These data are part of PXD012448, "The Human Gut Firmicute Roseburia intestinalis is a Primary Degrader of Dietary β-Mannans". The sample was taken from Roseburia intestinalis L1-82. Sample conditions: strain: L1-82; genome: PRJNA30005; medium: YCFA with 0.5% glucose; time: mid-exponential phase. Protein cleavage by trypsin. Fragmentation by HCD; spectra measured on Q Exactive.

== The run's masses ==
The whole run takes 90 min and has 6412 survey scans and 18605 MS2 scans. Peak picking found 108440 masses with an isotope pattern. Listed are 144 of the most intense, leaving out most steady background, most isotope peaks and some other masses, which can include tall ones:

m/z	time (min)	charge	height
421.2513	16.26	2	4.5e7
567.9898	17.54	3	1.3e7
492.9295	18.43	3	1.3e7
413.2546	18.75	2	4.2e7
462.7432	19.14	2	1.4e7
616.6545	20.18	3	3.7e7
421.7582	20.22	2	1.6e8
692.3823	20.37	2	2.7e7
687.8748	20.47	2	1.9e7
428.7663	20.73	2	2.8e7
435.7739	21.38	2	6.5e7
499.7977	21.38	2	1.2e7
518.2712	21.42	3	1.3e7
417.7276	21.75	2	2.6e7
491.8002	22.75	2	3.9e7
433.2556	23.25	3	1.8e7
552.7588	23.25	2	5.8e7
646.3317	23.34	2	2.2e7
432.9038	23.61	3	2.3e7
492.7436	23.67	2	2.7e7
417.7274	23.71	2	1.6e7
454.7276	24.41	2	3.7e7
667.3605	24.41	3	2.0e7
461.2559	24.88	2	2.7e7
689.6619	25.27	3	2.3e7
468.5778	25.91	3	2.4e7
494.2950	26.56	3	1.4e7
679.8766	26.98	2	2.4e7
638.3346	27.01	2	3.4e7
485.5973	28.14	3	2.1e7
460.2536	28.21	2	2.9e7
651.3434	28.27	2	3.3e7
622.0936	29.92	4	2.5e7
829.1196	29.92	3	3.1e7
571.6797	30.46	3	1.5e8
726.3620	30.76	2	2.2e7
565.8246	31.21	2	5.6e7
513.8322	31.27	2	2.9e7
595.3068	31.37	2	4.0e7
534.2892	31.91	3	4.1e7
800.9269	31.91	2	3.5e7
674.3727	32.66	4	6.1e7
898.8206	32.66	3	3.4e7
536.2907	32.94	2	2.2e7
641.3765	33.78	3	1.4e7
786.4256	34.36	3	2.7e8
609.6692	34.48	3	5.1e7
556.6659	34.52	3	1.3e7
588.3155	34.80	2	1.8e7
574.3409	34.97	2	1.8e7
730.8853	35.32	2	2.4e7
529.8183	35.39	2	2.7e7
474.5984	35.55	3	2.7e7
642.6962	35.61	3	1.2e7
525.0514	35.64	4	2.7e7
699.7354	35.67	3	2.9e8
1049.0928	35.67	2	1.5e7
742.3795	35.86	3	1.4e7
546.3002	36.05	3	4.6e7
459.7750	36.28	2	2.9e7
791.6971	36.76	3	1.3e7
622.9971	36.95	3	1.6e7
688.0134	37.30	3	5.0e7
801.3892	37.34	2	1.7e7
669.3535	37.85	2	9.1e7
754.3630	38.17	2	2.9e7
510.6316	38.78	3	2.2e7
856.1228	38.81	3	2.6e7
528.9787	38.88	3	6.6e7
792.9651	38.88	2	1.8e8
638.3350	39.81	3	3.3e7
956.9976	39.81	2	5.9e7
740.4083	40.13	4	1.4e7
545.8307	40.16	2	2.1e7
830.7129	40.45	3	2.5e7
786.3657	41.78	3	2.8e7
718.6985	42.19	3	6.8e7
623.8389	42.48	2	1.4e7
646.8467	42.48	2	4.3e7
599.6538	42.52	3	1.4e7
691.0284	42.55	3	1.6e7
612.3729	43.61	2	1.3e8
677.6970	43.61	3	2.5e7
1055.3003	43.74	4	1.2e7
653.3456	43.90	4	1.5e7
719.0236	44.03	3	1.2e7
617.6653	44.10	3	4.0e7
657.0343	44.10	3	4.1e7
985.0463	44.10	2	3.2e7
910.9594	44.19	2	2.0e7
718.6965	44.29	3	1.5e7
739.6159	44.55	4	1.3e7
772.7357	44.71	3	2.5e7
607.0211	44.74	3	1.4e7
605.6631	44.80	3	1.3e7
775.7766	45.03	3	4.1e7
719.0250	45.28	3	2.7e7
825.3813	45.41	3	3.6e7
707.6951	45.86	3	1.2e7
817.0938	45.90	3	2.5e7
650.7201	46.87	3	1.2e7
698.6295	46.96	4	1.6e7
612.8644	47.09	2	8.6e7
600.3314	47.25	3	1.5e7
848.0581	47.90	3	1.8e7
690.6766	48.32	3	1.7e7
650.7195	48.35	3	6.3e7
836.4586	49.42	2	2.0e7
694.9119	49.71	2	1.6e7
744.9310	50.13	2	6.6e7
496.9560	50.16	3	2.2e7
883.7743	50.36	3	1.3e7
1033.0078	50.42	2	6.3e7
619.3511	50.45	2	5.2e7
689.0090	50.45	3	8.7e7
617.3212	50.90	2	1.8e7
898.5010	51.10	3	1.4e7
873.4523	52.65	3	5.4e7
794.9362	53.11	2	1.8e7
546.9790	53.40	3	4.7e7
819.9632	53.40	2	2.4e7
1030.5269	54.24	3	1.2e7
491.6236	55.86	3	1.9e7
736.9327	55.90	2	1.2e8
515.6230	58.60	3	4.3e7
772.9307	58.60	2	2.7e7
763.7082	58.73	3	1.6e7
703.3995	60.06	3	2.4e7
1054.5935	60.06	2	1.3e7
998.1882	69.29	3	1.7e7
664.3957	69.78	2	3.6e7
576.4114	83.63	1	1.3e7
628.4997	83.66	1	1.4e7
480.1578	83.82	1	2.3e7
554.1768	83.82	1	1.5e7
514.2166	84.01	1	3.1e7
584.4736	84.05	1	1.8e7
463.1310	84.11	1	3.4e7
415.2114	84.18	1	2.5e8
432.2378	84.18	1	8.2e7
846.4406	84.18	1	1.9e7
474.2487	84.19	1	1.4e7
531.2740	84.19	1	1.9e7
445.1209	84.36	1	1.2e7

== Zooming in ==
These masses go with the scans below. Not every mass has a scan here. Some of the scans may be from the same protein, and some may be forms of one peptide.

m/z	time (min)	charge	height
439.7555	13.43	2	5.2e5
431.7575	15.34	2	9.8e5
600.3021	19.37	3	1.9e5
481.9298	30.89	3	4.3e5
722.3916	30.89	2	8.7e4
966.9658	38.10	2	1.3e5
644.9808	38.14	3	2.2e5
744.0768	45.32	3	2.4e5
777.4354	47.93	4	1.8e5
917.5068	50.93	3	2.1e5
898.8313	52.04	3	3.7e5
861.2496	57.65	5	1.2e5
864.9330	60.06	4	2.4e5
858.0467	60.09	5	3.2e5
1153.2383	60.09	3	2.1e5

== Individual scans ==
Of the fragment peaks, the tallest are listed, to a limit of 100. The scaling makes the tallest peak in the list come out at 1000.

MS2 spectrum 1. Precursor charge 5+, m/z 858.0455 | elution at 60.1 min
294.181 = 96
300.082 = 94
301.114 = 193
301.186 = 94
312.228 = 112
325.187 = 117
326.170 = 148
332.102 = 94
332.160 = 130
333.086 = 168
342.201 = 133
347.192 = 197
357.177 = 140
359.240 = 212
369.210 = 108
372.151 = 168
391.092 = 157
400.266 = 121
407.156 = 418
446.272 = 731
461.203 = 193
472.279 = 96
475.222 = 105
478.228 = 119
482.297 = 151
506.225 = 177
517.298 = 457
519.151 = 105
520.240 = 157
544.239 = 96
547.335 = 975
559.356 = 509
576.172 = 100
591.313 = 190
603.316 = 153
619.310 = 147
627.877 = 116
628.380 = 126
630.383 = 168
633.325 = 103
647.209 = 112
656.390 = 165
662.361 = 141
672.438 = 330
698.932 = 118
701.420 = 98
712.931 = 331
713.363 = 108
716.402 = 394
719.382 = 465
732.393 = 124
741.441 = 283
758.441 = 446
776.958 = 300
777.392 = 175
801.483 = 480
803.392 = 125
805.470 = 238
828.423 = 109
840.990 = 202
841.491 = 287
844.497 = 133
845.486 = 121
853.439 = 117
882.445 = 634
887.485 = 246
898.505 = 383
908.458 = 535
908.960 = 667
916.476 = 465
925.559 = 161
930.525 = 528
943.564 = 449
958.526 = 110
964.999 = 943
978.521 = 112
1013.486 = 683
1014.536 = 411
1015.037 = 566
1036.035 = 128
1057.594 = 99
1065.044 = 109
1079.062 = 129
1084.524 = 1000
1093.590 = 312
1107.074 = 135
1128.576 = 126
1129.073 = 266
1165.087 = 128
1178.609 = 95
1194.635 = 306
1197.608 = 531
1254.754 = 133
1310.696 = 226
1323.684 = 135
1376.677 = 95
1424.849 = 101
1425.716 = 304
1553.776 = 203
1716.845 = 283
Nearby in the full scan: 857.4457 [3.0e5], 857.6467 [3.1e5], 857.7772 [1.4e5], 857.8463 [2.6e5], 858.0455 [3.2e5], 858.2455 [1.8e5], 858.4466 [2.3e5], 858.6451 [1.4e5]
Fragment annotation: 400.266 -> y3 +RPK, 547.335 -> y4 +F, 662.361 -> y5 +D, 719.382 -> y6 +G, 882.445 -> y7 +Y, 1013.486 -> y8 +M, 1084.524 -> y9 +A, 1197.608 -> y10 +L, 1310.696 -> y11 +L, 1425.716 -> y12 +D, 713.363 -> y12^2+, 1553.776 -> y13 +Q, 777.392 -> y13^2+, 1716.845 -> y14 +Y, 908.458 -> y15^2+ +V, 964.999 -> y16^2+ +L, 1014.536 -> y17^2+ +V, 1107.074 -> y19^2+ +GQ, 472.279 -> b4, 603.316 -> b5 +M, 716.402 -> b6 +L, 844.497 -> b7 +K, 943.564 -> b8 +V, 1254.754 -> b11 +PTI, 627.877 -> b11^2+, 656.390 -> b12^2+ +G, 1424.849 -> b13 +I, 712.931 -> b13^2+, 741.441 -> b14^2+ +G, 776.958 -> b15^2+ +A, 805.470 -> b16^2+ +G, 840.990 -> b17^2+ +A, 898.505 -> b18^2+ +D, 978.521 -> b19^2+ +C[Carbamidomethyl], 1036.035 -> b20^2+ +D, 1128.576 -> b22^2+ +GQ, 925.559 -> b8-H2O, 301.114 -> internal-DGQ, 312.228 -> internal-VLV, 333.086 -> internal-C[Carbamidomethyl]DG, 342.201 -> internal-DLL, 357.177 -> internal-QDL, 369.210 -> internal-PTIG, 391.092 -> internal-DC[Carbamidomethyl]D, 407.156 -> internal-YQD, 475.222 -> internal-ITEM, 482.297 -> internal-PTIGI, 506.225 -> internal-VYQD, 520.240 -> internal-YQDL, 628.380 -> b11^2+ isotope, 841.491 -> b17^2+ isotope, 908.960 -> y15^2+ isotope, 1015.037 -> y17^2+ isotope, 1129.073 -> b22^2+ isotope
Rank 1: KITEMLKVPTIGIGAGADC[Carbamidomethyl]DGQVLVYQDLLAMYGDFRPK isolated at M+3
Match confidence: 85%
Alternatives: KITEMLKVPTIGIGAGADC[Carbamidomethyl]DGQ[Deamidated]VLVYQDLLAMYGDFRPK isolated at M+2 (10%)
Source protein: 3-methyl-2-oxobutanoate hydroxymethyltransferase (panB, C7GCJ1)

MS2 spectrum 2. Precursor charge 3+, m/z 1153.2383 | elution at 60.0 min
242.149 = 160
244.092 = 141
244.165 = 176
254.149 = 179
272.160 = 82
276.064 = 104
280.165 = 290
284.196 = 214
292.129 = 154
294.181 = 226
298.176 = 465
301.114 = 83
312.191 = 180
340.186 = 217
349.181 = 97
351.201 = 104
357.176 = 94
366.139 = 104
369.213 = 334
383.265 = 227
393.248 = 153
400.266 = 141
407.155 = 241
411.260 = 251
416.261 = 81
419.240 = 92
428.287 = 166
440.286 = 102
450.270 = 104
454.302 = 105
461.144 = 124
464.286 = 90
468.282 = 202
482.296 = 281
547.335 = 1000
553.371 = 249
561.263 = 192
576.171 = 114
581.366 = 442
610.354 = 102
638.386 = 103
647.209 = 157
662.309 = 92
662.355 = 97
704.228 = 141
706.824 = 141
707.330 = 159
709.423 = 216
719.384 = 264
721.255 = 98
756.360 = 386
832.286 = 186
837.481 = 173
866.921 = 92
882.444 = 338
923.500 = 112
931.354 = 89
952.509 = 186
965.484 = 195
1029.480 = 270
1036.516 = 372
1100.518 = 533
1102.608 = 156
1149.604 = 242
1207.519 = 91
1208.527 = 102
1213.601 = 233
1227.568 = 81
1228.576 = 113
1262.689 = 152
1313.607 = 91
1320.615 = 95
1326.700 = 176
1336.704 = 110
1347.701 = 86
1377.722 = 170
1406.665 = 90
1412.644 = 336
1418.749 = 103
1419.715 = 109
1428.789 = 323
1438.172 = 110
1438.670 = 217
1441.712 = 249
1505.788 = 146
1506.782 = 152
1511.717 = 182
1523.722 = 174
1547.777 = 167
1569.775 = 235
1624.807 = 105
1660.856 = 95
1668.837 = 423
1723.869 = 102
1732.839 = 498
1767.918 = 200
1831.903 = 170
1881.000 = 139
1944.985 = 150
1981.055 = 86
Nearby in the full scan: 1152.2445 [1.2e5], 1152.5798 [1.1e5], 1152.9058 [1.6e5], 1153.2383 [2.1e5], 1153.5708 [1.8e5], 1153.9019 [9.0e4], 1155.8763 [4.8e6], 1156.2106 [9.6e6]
Fragment annotation: 244.165 -> y2 +PK, 400.266 -> y3 +R, 547.335 -> y4 +F, 662.355 -> y5 +D, 719.384 -> y6 +G, 882.444 -> y7 +Y, 1029.480 -> y8 +M[Oxidation], 1100.518 -> y9 +A, 1213.601 -> y10 +L, 1441.712 -> y12 +DL, 1569.775 -> y13 +Q, 1732.839 -> y14 +Y, 866.921 -> y14^2+, 1831.903 -> y15 +V, 1944.985 -> y16 +L, 1438.172 -> y26^2+, 298.176 -> b3 +VPT, 411.260 -> b4 +I, 468.282 -> b5 +G, 581.366 -> b6 +I, 638.386 -> b7 +G, 709.423 -> b8 +A, 837.481 -> b10 +GA, 952.509 -> b11 +D, 1227.568 -> b13 +C[Carbamidomethyl]D, 1412.644 -> b15 +GQ, 1511.717 -> b16 +V, 1624.807 -> b17 +L, 1723.869 -> b18 +V, 965.484 -> y8-CH4SO, 1036.516 -> y9-CH4SO, 1149.604 -> y10-CH4SO, 1262.689 -> y11-CH4SO, 1377.722 -> y12-CH4SO, 1668.837 -> y14-CH4SO, 1881.000 -> y16-CH4SO, 280.165 -> b3-H2O, 393.248 -> b4-H2O, 450.270 -> b5-H2O, 383.265 -> a4, 440.286 -> a5, 553.371 -> a6, 242.149 -> internal-IGA, 244.092 -> internal-QD, 254.149 -> internal-TIG-H2O, 272.160 -> internal-TIG, 276.064 -> internal-DC[Carbamidomethyl], 284.196 -> internal-IGI, 292.129 -> internal-YQ, 294.181 -> internal-PTI-H2O, 301.114 -> internal-DGQ, 312.191 -> internal-PTI, 357.176 -> internal-QDL, 369.213 -> internal-PTIG, 407.155 -> internal-YQD, 461.144 -> internal-C[Carbamidomethyl]DGQ, 482.296 -> internal-PTIGI, 1228.576 -> b13 isotope, 1438.670 -> y26^2+ isotope
Rank 1: VPTIGIGAGADC[Carbamidomethyl]DGQVLVYQDLLAM[Oxidation]YGDFRPK isolated at M+2
Match confidence: 60%
Alternatives: PVTIGIGAGADC[Carbamidomethyl]DGQVLVYQDLLAM[Oxidation]YGDFRPK isolated at M+2 (35%)
Source protein: 3-methyl-2-oxobutanoate hydroxymethyltransferase (panB, C7GCJ1), if the peptide is right

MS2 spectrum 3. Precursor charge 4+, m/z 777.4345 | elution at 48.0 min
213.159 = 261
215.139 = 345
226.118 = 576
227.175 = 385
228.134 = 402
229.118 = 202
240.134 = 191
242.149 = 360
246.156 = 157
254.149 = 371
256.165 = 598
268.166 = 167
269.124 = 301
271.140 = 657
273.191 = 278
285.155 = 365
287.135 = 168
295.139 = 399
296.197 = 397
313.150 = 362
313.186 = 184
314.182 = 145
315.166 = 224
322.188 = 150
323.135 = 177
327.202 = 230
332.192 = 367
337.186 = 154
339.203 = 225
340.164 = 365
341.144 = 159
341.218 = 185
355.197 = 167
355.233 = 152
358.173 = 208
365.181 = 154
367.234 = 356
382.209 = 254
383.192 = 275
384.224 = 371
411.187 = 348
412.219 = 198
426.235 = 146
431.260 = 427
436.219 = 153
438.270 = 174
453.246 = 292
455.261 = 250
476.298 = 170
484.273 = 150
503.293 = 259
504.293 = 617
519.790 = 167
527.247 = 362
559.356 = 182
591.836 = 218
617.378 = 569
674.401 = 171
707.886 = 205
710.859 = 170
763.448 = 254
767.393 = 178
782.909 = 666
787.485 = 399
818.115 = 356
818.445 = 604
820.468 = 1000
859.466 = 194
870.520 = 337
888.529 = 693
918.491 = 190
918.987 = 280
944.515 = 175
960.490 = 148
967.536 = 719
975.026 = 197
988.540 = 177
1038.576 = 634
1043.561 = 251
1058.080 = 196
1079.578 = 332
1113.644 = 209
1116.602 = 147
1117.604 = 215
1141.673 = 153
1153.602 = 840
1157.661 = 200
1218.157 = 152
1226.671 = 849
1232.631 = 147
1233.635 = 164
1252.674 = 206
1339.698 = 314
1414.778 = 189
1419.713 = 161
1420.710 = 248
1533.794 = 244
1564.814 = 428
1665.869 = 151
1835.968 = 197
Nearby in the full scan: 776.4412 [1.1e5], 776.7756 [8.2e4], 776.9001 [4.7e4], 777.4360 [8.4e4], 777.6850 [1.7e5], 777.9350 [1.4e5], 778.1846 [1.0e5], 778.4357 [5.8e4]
Fragment annotation: 332.192 -> y3 +QGK, 431.260 -> y4 +V, 559.356 -> y5 +K, 763.448 -> y7 +GF, 820.468 -> y8 +G, 967.536 -> y9 +F, 484.273 -> y9^2+, 1038.576 -> y10 +A, 519.790 -> y10^2+, 1153.602 -> y11 +N[Deamidated], 1252.674 -> y12 +V, 1339.698 -> y13 +S, 1564.814 -> y15 +PQ, 782.909 -> y15^2+, 1665.869 -> y16 +T, 1835.968 -> y18 +GL, 918.491 -> y18^2+, 975.026 -> y19^2+ +L, 1043.561 -> y20^2+ +H, 1226.671 -> y24^2+, 818.115 -> y24^3+, 256.165 -> b3 +AIA, 384.224 -> b4 +Q, 455.261 -> b5 +A, 314.182 -> y3-H2O, 315.166 -> y3-NH3, 1218.157 -> y24-NH3^2+, 269.124 -> internal-QAS-H2O, 271.140 -> internal-AQA, 285.155 -> internal-VQG, 287.135 -> internal-QAS, 295.139 -> internal-PQS-H2O, 296.197 -> internal-PVV, 313.150 -> internal-PQS, 313.186 -> internal-IAQ, 322.188 -> internal-AHL, 358.173 -> internal-AQAS, 367.234 -> internal-PVVA, 412.219 -> internal-PQSV, 504.293 -> internal-PVVAH, 527.247 -> internal-PQSVN[Deamidated], 617.378 -> internal-PVVAHL, 818.445 -> y24^3+ isotope, 918.987 -> y18^2+ isotope
Rank 1: AIAQASIPVVAHLGLTPQSVN[Deamidated]AFGGFKVQGK
Match confidence: 99%
Alternatives: none
Source protein: 3-methyl-2-oxobutanoate hydroxymethyltransferase (panB, C7GCJ1)

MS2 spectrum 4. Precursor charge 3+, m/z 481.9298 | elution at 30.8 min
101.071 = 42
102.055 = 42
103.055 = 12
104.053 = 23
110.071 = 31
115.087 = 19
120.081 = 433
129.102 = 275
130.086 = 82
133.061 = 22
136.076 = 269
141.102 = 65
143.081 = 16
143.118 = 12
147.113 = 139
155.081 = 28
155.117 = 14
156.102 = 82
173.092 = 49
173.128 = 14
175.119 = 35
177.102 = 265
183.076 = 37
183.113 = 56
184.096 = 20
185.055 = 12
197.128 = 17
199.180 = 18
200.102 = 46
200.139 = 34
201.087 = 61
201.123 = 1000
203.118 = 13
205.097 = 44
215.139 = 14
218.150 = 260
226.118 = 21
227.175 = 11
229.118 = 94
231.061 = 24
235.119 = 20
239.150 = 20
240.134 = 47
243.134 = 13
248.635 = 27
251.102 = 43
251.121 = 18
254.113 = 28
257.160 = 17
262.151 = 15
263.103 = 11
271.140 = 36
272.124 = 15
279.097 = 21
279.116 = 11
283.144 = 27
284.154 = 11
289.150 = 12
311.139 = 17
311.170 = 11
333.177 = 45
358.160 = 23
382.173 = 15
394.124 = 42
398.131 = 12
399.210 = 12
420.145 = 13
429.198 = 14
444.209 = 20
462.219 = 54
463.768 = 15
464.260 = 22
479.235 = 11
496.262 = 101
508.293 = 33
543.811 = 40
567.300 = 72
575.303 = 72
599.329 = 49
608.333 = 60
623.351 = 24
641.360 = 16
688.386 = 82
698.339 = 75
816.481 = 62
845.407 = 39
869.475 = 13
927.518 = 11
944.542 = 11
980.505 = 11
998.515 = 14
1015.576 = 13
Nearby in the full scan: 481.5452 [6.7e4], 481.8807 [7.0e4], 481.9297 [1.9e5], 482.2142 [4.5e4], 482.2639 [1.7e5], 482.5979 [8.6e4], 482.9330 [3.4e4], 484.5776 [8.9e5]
Fragment annotation: 147.113 -> y1 +K, 218.150 -> y2 +A, 333.177 -> y3 +D, 462.219 -> y4 +E, 575.303 -> y5 +I, 688.386 -> y6 +L, 816.481 -> y7 +K, 944.542 -> y8 +Q, 1015.576 -> y9 +A, 508.293 -> y9^2+, 543.811 -> y10^2+ +A, 608.333 -> y11^2+ +E, 229.118 -> b2 +DI, 358.160 -> b3 +E, 429.198 -> b4 +A, 869.475 -> b8, 129.102 -> y1-H2O, 130.086 -> y1-NH3, 200.139 -> y2-H2O, 444.209 -> y4-H2O, 927.518 -> y8-NH3, 463.768 -> y8-H2O^2+, 464.260 -> y8-NH3^2+, 599.329 -> y11-H2O^2+, 201.123 -> a2, 115.087 -> internal-AA-CO, 143.081 -> internal-AA, 173.092 -> internal-EA-CO, 183.076 -> internal-EA-H2O, 199.180 -> internal-LI-CO, 200.102 -> internal-AQ, 201.087 -> internal-EA, 215.139 -> internal-IE-CO, 227.175 -> internal-LI, 243.134 -> internal-IE, 254.113 -> internal-EAA-H2O, 257.160 -> internal-QK, 271.140 -> internal-AAQ, 272.124 -> internal-EAA, 101.071 -> imm(Q), 102.055 -> imm(E)
Rank 1: DIEAAQKLIEDAK
Match confidence: 99%
Alternatives: none
Source protein: 3-methyl-2-oxobutanoate hydroxymethyltransferase (panB, C7GCJ1)

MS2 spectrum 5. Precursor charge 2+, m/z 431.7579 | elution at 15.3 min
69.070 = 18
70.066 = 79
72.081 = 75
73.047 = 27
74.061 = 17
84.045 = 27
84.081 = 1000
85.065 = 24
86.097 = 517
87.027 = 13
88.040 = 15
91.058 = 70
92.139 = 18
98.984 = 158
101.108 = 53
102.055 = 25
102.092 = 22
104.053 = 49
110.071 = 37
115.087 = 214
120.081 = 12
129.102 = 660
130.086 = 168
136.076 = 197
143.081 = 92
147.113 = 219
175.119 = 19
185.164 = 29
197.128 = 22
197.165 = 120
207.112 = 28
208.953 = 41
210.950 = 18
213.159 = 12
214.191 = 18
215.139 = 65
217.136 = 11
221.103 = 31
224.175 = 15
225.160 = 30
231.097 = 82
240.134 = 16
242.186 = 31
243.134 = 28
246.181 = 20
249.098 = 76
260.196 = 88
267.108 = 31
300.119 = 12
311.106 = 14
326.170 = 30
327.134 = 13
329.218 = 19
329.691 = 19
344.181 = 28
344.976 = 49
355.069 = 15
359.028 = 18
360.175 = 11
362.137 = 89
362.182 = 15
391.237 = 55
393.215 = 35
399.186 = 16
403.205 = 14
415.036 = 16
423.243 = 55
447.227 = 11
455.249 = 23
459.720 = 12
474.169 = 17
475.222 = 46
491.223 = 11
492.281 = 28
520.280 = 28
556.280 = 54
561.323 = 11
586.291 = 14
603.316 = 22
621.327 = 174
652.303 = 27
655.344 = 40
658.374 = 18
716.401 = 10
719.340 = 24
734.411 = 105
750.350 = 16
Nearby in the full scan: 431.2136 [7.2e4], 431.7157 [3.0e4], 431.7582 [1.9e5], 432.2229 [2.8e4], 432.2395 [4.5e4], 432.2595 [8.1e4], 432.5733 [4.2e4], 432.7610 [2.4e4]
Fragment annotation: 147.113 -> y1 +K, 260.196 -> y2 +L, 391.237 -> y3 +M, 520.280 -> y4 +E, 621.327 -> y5 +T, 734.411 -> y6 +I, 242.186 -> b2 +KI, 603.316 -> b5 +TEM, 716.401 -> b6 +L, 129.102 -> y1-H2O, 130.086 -> y1-NH3, 224.175 -> b2-H2O, 225.160 -> b2-NH3, 455.249 -> b4-NH3, 586.291 -> b5-NH3, 101.108 -> a1, 214.191 -> a2, 423.243 -> parent-NH3^2+, 326.170 -> internal-ITE-H2O, 344.181 -> internal-ITE, 362.137 -> internal-TEM, 475.222 -> internal-ITEM, 74.061 -> imm(T), 84.045 -> imm(E-H2O), 84.081 -> imm(K-NH3), 86.097 -> imm(L/I), 102.055 -> imm(E), 104.053 -> imm(M)
Rank 1: KITEMLK
Match confidence: 99%
Alternatives: none
Source protein: 3-methyl-2-oxobutanoate hydroxymethyltransferase (panB, C7GCJ1)

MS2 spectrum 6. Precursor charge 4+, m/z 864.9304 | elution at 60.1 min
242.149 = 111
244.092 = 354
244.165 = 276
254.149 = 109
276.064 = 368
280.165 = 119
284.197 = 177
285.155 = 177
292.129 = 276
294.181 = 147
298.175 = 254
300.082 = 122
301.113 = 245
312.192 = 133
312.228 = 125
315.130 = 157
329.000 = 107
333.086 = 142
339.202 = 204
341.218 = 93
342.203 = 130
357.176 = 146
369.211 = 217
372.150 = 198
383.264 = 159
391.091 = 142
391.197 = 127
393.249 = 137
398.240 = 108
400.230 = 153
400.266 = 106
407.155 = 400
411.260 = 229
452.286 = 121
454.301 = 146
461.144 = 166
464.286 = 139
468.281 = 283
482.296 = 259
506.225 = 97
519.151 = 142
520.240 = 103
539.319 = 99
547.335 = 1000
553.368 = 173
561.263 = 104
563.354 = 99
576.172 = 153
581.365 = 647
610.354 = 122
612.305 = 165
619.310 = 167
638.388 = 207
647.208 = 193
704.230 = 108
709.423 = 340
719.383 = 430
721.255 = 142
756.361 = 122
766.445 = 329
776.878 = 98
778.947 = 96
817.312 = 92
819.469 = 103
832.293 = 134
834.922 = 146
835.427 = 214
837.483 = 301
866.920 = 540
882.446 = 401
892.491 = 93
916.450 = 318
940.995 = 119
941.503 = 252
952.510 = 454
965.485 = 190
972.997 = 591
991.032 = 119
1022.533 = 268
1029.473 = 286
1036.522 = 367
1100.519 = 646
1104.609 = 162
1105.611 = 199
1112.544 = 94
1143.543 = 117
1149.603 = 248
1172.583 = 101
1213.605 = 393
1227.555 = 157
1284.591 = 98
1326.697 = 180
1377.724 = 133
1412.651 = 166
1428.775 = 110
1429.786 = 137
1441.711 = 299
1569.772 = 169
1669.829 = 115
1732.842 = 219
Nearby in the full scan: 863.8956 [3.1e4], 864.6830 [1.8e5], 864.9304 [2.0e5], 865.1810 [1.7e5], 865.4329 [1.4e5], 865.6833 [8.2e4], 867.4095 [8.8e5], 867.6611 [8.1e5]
Fragment annotation: 244.165 -> y2 +PK, 400.266 -> y3 +R, 547.335 -> y4 +F, 719.383 -> y6 +GD, 882.446 -> y7 +Y, 1029.473 -> y8 +M[Oxidation], 1100.519 -> y9 +A, 1213.605 -> y10 +L, 1326.697 -> y11 +L, 1441.711 -> y12 +D, 1569.772 -> y13 +Q, 1732.842 -> y14 +Y, 866.920 -> y14^2+, 916.450 -> y15^2+ +V, 972.997 -> y16^2+ +L, 1022.533 -> y17^2+ +V, 1172.583 -> y20^2+ +DGQ, 298.175 -> b3 +VPT, 411.260 -> b4 +I, 468.281 -> b5 +G, 581.365 -> b6 +I, 638.388 -> b7 +G, 709.423 -> b8 +A, 766.445 -> b9 +G, 837.483 -> b10 +A, 952.510 -> b11 +D, 1112.544 -> b12 +C[Carbamidomethyl], 1227.555 -> b13 +D, 1284.591 -> b14 +G, 1412.651 -> b15 +Q, 965.485 -> y8-CH4SO, 1036.522 -> y9-CH4SO, 1149.603 -> y10-CH4SO, 1377.724 -> y12-CH4SO, 776.878 -> y13-NH3^2+, 834.922 -> y14-CH4SO^2+, 940.995 -> y16-CH4SO^2+, 280.165 -> b3-H2O, 393.249 -> b4-H2O, 563.354 -> b6-H2O, 819.469 -> b10-H2O, 383.264 -> a4, 553.368 -> a6, 242.149 -> internal-IGA, 244.092 -> internal-QD, 276.064 -> internal-DC[Carbamidomethyl], 284.197 -> internal-IGI, 285.155 -> internal-GQV, 292.129 -> internal-YQ, 294.181 -> internal-PTI-H2O, 301.113 -> internal-DGQ, 312.192 -> internal-PTI, 312.228 -> internal-VLV, 315.130 -> internal-AGAD, 333.086 -> internal-C[Carbamidomethyl]DG, 341.218 -> internal-QVL, 342.203 -> internal-DLL, 357.176 -> internal-QDL, 369.211 -> internal-PTIG, 391.091 -> internal-DC[Carbamidomethyl]D, 391.197 -> internal-VYQ, 398.240 -> internal-GQVL, 407.155 -> internal-YQD, 461.144 -> internal-C[Carbamidomethyl]DGQ, 482.296 -> internal-PTIGI, 506.225 -> internal-VYQD, 520.240 -> internal-YQDL, 539.319 -> internal-PTIGIG, 835.427 -> y14-CH4SO^2+ isotope, 941.503 -> y16-CH4SO^2+ isotope
Rank 1: VPTIGIGAGADC[Carbamidomethyl]DGQVLVYQDLLAM[Oxidation]YGDFRPK isolated at M+1
Match confidence: 80%
Alternatives: PVTIGIGAGADC[Carbamidomethyl]DGQVLVYQDLLAM[Oxidation]YGDFRPK isolated at M+1 (20%)
Source protein: 3-methyl-2-oxobutanoate hydroxymethyltransferase (panB, C7GCJ1), if the peptide is right

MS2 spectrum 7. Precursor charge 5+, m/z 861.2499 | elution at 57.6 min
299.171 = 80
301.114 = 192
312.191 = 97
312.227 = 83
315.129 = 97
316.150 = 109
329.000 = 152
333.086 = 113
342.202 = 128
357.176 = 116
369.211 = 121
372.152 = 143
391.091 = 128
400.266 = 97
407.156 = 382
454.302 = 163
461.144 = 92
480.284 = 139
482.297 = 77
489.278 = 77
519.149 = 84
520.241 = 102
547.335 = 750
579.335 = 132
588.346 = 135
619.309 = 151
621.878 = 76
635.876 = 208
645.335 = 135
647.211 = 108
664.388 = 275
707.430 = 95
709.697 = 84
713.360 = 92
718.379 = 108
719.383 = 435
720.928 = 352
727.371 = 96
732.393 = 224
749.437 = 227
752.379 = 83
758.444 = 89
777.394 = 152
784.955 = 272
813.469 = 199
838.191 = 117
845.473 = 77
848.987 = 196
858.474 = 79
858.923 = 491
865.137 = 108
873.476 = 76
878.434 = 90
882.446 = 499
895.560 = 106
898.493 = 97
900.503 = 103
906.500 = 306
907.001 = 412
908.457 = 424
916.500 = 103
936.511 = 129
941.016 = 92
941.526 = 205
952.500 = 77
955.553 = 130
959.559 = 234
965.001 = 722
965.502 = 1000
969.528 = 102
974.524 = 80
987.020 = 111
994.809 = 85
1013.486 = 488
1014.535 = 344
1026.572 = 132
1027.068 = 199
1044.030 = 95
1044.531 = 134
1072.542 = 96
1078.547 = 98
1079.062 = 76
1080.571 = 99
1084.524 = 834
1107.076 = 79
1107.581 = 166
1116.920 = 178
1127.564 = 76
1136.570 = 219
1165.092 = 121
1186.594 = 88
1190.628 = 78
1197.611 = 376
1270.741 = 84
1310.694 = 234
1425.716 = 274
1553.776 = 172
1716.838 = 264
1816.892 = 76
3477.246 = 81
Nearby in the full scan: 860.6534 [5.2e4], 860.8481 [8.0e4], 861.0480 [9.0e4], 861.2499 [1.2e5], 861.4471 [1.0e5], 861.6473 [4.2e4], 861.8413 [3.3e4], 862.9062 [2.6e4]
Fragment annotation: 400.266 -> y3 +RPK, 547.335 -> y4 +F, 719.383 -> y6 +GD, 882.446 -> y7 +Y, 1013.486 -> y8 +M, 1084.524 -> y9 +A, 1197.611 -> y10 +L, 1310.694 -> y11 +L, 1425.716 -> y12 +D, 713.360 -> y12^2+, 1553.776 -> y13 +Q, 777.394 -> y13^2+, 1716.838 -> y14 +Y, 858.923 -> y14^2+, 908.457 -> y15^2+ +V, 965.001 -> y16^2+ +L, 1014.535 -> y17^2+ +V, 1107.076 -> y19^2+ +GQ, 619.309 -> b5, 732.393 -> b6 +L, 959.559 -> b8 +KV, 480.284 -> b8^2+, 579.335 -> b10^2+ +PT, 1270.741 -> b11 +I, 635.876 -> b11^2+, 664.388 -> b12^2+ +G, 720.928 -> b13^2+ +I, 749.437 -> b14^2+ +G, 784.955 -> b15^2+ +A, 813.469 -> b16^2+ +G, 848.987 -> b17^2+ +A, 906.500 -> b18^2+ +D, 1044.030 -> b20^2+ +C[Carbamidomethyl]D, 1072.542 -> b21^2+ +G, 1136.570 -> b22^2+ +Q, 645.335 -> y5-NH3, 895.560 -> b8-CH4SO, 1127.564 -> b22-H2O^2+, 299.171 -> internal-GIGA, 301.114 -> internal-DGQ, 312.191 -> internal-PTI, 312.227 -> internal-VLV, 315.129 -> internal-AGAD, 333.086 -> internal-C[Carbamidomethyl]DG, 342.202 -> internal-DLL, 357.176 -> internal-QDL, 369.211 -> internal-PTIG, 391.091 -> internal-DC[Carbamidomethyl]D, 407.156 -> internal-YQD, 461.144 -> internal-C[Carbamidomethyl]DGQ, 482.297 -> internal-PTIGI, 520.241 -> internal-YQDL, 907.001 -> b18^2+ isotope, 965.502 -> y16^2+ isotope, 1044.531 -> b20^2+ isotope, 1107.581 -> y19^2+ isotope
Rank 1: KITEM[Oxidation]LKVPTIGIGAGADC[Carbamidomethyl]DGQVLVYQDLLAMYGDFRPK isolated at M+3
Match confidence: 95%
Alternatives: none
Source protein: 3-methyl-2-oxobutanoate hydroxymethyltransferase (panB, C7GCJ1)

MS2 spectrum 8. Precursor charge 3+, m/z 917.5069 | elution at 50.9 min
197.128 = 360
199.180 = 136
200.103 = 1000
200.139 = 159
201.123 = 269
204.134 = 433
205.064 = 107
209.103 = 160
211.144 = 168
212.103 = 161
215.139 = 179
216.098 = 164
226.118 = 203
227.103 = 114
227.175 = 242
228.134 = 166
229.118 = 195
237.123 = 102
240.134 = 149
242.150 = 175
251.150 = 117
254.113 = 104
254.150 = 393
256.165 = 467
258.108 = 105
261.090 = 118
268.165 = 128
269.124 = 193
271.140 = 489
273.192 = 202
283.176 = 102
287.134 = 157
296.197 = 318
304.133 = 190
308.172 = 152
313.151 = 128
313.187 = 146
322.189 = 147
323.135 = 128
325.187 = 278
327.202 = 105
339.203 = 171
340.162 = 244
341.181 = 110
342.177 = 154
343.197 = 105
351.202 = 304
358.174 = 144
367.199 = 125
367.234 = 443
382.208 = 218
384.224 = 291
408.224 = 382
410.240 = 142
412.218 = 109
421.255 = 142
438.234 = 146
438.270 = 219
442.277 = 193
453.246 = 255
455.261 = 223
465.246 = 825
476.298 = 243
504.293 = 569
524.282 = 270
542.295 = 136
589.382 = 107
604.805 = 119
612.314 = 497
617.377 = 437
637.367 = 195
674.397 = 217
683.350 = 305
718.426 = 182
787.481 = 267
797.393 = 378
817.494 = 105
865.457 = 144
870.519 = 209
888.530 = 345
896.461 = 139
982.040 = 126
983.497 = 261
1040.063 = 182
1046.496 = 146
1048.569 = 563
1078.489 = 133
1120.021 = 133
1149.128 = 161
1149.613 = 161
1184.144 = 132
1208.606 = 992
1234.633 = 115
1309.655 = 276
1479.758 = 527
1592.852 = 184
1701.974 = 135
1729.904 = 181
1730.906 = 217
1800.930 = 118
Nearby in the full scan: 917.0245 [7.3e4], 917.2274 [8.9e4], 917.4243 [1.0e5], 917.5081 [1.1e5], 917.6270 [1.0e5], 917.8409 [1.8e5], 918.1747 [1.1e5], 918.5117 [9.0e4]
Fragment annotation: no ion series assigned
Rank 1: not identified

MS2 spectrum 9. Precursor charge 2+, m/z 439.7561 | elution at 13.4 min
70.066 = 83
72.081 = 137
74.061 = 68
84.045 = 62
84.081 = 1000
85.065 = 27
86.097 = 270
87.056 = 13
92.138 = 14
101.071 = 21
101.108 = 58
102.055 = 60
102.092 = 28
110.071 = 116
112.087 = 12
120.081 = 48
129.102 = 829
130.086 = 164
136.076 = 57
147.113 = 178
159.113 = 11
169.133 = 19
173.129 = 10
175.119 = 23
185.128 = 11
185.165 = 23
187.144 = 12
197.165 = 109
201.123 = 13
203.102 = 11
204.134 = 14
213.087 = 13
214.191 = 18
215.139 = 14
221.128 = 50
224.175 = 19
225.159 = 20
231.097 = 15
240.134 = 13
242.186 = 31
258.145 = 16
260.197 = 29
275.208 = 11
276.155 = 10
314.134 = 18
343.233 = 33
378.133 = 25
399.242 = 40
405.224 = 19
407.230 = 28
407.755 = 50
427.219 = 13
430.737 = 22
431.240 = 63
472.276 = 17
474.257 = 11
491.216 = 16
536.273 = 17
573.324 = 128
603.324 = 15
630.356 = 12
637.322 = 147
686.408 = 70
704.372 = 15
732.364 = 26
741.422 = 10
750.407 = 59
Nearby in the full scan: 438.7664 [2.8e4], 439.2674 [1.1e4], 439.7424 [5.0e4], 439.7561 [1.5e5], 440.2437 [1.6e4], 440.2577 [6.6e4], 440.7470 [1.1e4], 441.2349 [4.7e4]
Relative to scan 5, this peptide measures about 16.00 Da heavier. Shared peaks include that scan's b2, y1 and y2. Shifted by that mass: that scan's y3 to 407.230, y4 to 536.273, y5 to 637.322, y6 to 750.407.
Fragment annotation: 147.113 -> y1 +K, 260.197 -> y2 +L, 407.230 -> y3 +M[Oxidation], 536.273 -> y4 +E, 637.322 -> y5 +T, 750.407 -> y6 +I, 242.186 -> b2 +KI, 343.233 -> b3 +T, 472.276 -> b4 +E, 129.102 -> y1-H2O, 130.086 -> y1-NH3, 573.324 -> y5-CH4SO, 686.408 -> y6-CH4SO, 224.175 -> b2-H2O, 225.159 -> b2-NH3, 101.108 -> a1, 214.191 -> a2, 407.755 -> parent-CH4SO^2+, 431.240 -> parent-NH3^2+, 378.133 -> internal-TEM[Oxidation], 491.216 -> internal-ITEM[Oxidation], 74.061 -> imm(T), 84.045 -> imm(E-H2O), 84.081 -> imm(K-NH3), 86.097 -> imm(L/I), 102.055 -> imm(E)
Rank 1: KITEM[Oxidation]LK
Match confidence: 99%
Alternatives: none
Source protein: 3-methyl-2-oxobutanoate hydroxymethyltransferase (panB, C7GCJ1)

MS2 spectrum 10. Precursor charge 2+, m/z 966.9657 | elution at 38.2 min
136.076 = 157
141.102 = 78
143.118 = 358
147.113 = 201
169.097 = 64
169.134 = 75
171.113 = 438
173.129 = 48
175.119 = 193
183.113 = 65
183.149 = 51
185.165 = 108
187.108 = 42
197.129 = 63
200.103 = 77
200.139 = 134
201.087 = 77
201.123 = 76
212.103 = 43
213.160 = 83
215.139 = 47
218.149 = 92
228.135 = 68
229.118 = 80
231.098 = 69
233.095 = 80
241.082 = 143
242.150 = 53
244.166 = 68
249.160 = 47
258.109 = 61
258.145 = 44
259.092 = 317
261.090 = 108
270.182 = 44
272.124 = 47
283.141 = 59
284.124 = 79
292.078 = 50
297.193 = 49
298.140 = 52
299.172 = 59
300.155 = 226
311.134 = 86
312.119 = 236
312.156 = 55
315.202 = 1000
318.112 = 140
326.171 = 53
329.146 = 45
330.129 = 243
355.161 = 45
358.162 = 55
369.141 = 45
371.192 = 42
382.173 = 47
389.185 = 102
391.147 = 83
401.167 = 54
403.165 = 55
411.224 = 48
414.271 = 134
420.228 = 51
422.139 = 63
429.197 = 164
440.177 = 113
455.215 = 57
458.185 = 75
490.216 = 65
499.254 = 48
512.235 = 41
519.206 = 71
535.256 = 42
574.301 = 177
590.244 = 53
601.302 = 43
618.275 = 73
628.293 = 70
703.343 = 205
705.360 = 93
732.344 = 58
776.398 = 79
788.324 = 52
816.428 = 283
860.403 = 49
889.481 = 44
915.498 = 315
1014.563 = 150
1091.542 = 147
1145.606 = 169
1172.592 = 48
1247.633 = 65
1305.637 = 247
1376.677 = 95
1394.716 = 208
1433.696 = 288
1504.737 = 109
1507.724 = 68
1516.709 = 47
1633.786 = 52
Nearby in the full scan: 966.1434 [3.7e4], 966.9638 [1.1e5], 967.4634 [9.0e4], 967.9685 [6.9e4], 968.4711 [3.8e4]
Fragment annotation: 147.113 -> y1 +K, 218.149 -> y2 +A, 315.202 -> y3 +P, 414.271 -> y4 +V, 574.301 -> y5 +C[Carbamidomethyl], 703.343 -> y6 +E, 816.428 -> y7 +L, 915.498 -> y8 +V, 1014.563 -> y9 +V, 1145.606 -> y10 +M, 1305.637 -> y11 +C[Carbamidomethyl], 1376.677 -> y12 +A, 1433.696 -> y13 +G, 1504.737 -> y14 +A, 1633.786 -> y15 +E, 171.113 -> b2 +AV, 300.155 -> b3 +E, 429.197 -> b4 +E, 628.293 -> b7 +AGA, 788.324 -> b8 +C[Carbamidomethyl], 200.139 -> y2-H2O, 201.123 -> y2-NH3, 297.193 -> y3-H2O, 143.118 -> a2, 141.102 -> internal-PA-CO, 169.097 -> internal-PA, 169.134 -> internal-VP-CO, 185.165 -> internal-VL-CO, 197.129 -> internal-VP, 200.103 -> internal-AGA, 201.087 -> internal-EA, 213.160 -> internal-VL, 229.118 -> internal-VE, 231.098 -> internal-EE-CO, 241.082 -> internal-EE-H2O, 258.109 -> internal-EAG, 259.092 -> internal-EE, 292.078 -> internal-C[Carbamidomethyl]M, 312.119 -> internal-EEA-H2O, 329.146 -> internal-EAGA, 330.129 -> internal-EEA, 358.162 -> internal-VEE, 391.147 -> internal-C[Carbamidomethyl]MV, 403.165 -> internal-LEC[Carbamidomethyl], 490.216 -> internal-C[Carbamidomethyl]MVV
Rank 1: AVEEAGAC[Carbamidomethyl]MVVLEC[Carbamidomethyl]VPAK
Match confidence: 99%
Alternatives: none
Source protein: 3-methyl-2-oxobutanoate hydroxymethyltransferase (panB, C7GCJ1)

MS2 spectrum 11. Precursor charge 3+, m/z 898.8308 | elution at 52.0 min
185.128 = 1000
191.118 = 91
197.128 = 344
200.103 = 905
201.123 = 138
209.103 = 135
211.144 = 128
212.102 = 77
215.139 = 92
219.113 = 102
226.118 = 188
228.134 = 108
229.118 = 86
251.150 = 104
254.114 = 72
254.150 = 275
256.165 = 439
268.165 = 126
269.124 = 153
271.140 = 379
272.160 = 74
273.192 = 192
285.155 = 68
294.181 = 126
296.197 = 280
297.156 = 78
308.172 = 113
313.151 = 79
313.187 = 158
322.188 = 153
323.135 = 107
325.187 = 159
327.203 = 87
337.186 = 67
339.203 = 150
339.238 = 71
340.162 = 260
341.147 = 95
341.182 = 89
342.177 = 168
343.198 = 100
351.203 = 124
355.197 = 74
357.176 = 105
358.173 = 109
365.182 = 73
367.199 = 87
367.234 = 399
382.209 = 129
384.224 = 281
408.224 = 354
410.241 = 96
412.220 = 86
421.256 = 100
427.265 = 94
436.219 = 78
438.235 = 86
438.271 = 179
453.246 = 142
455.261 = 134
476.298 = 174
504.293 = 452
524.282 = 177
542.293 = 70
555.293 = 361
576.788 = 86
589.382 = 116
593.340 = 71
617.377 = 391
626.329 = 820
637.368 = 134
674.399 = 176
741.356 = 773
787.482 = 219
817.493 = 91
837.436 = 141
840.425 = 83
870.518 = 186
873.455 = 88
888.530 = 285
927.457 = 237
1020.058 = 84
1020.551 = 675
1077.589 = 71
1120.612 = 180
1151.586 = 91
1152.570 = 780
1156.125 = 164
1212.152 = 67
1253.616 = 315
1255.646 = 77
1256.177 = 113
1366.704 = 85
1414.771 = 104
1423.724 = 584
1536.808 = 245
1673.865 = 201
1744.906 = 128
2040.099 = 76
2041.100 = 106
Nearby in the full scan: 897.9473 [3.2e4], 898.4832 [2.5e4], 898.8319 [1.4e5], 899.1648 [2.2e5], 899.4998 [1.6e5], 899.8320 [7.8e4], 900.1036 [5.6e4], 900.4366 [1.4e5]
Relative to scan 3, this peptide measures about 412.24 Da lighter. Recurring here: scan 3's b3, b4 and b5. Shifted by that mass: scan 3's y7 to 351.203 (y3 here), y8 to 408.224 (y4 here), y9 to 555.293 (y5 here), y10 to 626.329 (y6 here), y11 to 741.356 (y7 here).
Fragment annotation: 294.181 -> y2 +FK, 351.203 -> y3 +G, 408.224 -> y4 +G, 555.293 -> y5 +F, 626.329 -> y6 +A, 741.356 -> y7 +N[Deamidated], 840.425 -> y8 +V, 927.457 -> y9 +S, 1152.570 -> y11 +PQ, 576.788 -> y11^2+, 1253.616 -> y12 +T, 1366.704 -> y13 +L, 1423.724 -> y14 +G, 1536.808 -> y15 +L, 1673.865 -> y16 +H, 837.436 -> y16^2+, 1744.906 -> y17 +A, 2040.099 -> y20 +PVV, 1020.551 -> y20^2+, 1120.612 -> y22^2+ +SI, 1156.125 -> y23^2+ +A, 185.128 -> b2 +AI, 256.165 -> b3 +A, 384.224 -> b4 +Q, 455.261 -> b5 +A, 542.293 -> b6 +S, 367.199 -> b4-NH3, 438.235 -> b5-NH3, 524.282 -> b6-H2O, 637.368 -> b7-H2O, 427.265 -> a5, 191.118 -> internal-AF-CO, 197.128 -> internal-PV, 200.103 -> internal-AQ, 201.123 -> internal-SI, 209.103 -> internal-AH, 211.144 -> internal-IP, 215.139 -> internal-LT, 219.113 -> internal-AF, 226.118 -> internal-PQ, 251.150 -> internal-HL, 254.150 -> internal-ASI-H2O, 271.140 -> internal-AQA, 272.160 -> internal-ASI, 296.197 -> internal-PVV, 308.172 -> internal-VAH, 313.151 -> internal-PQS, 313.187 -> internal-IAQ, 322.188 -> internal-AHL, 358.173 -> internal-AQAS, 367.234 -> internal-PVVA, 412.220 -> internal-PQSV, 421.256 -> internal-VAHL, 504.293 -> internal-PVVAH, 617.377 -> internal-PVVAHL, 2041.100 -> y20 isotope
Rank 1: AIAQASIPVVAHLGLTPQSVN[Deamidated]AFGGFK
Match confidence: 99%
Alternatives: none
Source protein: 3-methyl-2-oxobutanoate hydroxymethyltransferase (panB, C7GCJ1)

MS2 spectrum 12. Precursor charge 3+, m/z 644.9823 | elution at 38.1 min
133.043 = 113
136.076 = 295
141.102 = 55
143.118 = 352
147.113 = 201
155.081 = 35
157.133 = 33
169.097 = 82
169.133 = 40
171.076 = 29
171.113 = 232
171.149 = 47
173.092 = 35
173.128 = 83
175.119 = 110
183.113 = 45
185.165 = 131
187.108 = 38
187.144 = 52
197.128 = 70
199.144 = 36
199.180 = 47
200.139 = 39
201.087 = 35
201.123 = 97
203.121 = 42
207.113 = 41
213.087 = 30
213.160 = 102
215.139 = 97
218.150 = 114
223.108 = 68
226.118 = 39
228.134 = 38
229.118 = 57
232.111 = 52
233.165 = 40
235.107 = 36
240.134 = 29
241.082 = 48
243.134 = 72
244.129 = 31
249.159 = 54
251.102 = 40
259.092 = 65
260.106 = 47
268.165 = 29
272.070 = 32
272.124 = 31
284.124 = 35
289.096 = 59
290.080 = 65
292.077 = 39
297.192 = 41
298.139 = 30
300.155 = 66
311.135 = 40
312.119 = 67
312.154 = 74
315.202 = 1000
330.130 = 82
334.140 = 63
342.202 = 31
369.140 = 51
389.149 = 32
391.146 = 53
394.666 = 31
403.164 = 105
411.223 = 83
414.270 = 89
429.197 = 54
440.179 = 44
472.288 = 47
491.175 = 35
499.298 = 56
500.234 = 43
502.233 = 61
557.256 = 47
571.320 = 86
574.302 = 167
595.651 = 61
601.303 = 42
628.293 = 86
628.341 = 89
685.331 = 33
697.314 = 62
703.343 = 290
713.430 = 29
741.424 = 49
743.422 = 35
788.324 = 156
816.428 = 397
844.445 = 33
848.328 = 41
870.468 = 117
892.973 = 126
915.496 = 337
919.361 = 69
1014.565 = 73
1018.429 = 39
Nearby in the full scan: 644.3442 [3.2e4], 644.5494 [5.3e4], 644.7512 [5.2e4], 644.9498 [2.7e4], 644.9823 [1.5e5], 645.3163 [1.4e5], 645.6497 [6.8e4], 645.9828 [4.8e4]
The same neutral mass as scan 10, at another charge and at about the same time. Recurring here: that scan's y2, y3, y4, y5, y6, y7, y8 and y9.
Fragment annotation: 147.113 -> y1 +K, 218.150 -> y2 +A, 315.202 -> y3 +P, 414.270 -> y4 +V, 574.302 -> y5 +C[Carbamidomethyl], 703.343 -> y6 +E, 816.428 -> y7 +L, 915.496 -> y8 +V, 1014.565 -> y9 +V, 171.113 -> b2 +AV, 300.155 -> b3 +E, 429.197 -> b4 +E, 500.234 -> b5 +A, 557.256 -> b6 +G, 628.293 -> b7 +A, 788.324 -> b8 +C[Carbamidomethyl], 919.361 -> b9 +M, 1018.429 -> b10 +V, 200.139 -> y2-H2O, 201.123 -> y2-NH3, 297.192 -> y3-H2O, 685.331 -> y6-H2O, 143.118 -> a2, 141.102 -> internal-PA-CO, 169.097 -> internal-PA, 169.133 -> internal-VP-CO, 171.149 -> internal-VV-CO, 173.092 -> internal-EA-CO, 185.165 -> internal-VL-CO, 197.128 -> internal-VP, 199.144 -> internal-VV, 201.087 -> internal-EA, 213.160 -> internal-VL, 215.139 -> internal-LE-CO, 229.118 -> internal-VE, 232.111 -> internal-C[Carbamidomethyl]V-CO, 241.082 -> internal-EE-H2O, 243.134 -> internal-LE, 259.092 -> internal-EE, 260.106 -> internal-C[Carbamidomethyl]V, 268.165 -> internal-VPA, 272.070 -> internal-EC[Carbamidomethyl]-H2O, 289.096 -> internal-GAC[Carbamidomethyl], 290.080 -> internal-EC[Carbamidomethyl], 292.077 -> internal-C[Carbamidomethyl]M, 312.119 -> internal-EEA-H2O, 330.130 -> internal-EEA, 342.202 -> internal-VLE, 389.149 -> internal-EC[Carbamidomethyl]V, 391.146 -> internal-C[Carbamidomethyl]MV, 403.164 -> internal-LEC[Carbamidomethyl], 502.233 -> internal-VLEC[Carbamidomethyl], 133.043 -> imm(C(cam))
Rank 1: AVEEAGAC[Carbamidomethyl]MVVLEC[Carbamidomethyl]VPAK
Match confidence: 99%
Alternatives: none
Source protein: 3-methyl-2-oxobutanoate hydroxymethyltransferase (panB, C7GCJ1)

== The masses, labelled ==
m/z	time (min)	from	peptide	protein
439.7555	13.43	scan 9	KITEM[Oxidation]LK	panB
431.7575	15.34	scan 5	KITEMLK	panB
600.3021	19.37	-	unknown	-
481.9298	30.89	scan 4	DIEAAQKLIEDAK	panB
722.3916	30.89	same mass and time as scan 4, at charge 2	DIEAAQKLIEDAK	panB
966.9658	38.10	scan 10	AVEEAGAC[Carbamidomethyl]MVVLEC[Carbamidomethyl]VPAK	panB
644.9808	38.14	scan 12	AVEEAGAC[Carbamidomethyl]MVVLEC[Carbamidomethyl]VPAK	panB
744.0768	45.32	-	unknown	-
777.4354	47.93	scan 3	AIAQASIPVVAHLGLTPQSVN[Deamidated]AFGGFKVQGK	panB
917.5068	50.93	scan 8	unknown	-
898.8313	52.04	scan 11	AIAQASIPVVAHLGLTPQSVN[Deamidated]AFGGFK	panB
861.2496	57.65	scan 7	KITEM[Oxidation]LKVPTIGIGAGADC[Carbamidomethyl]DGQVLVYQDLLAMYGDFRPK isolated at M+3	panB
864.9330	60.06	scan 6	VPTIGIGAGADC[Carbamidomethyl]DGQVLVYQDLLAM[Oxidation]YGDFRPK isolated at M+1 (uncertain)	panB, if the peptide is right
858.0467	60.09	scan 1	KITEMLKVPTIGIGAGADC[Carbamidomethyl]DGQVLVYQDLLAMYGDFRPK isolated at M+3	panB
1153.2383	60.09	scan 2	VPTIGIGAGADC[Carbamidomethyl]DGQVLVYQDLLAM[Oxidation]YGDFRPK isolated at M+2 (uncertain)	panB, if the peptide is right

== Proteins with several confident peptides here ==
- Scans 1, 3, 4, 5, 7, 9, 10, 11 and 12: 6 peptides of 3-methyl-2-oxobutanoate hydroxymethyltransferase (panB, C7GCJ1). These scans cover residues 128-189 and 193-231 of its 277 residues. Scans 2 and 6 may belong here too.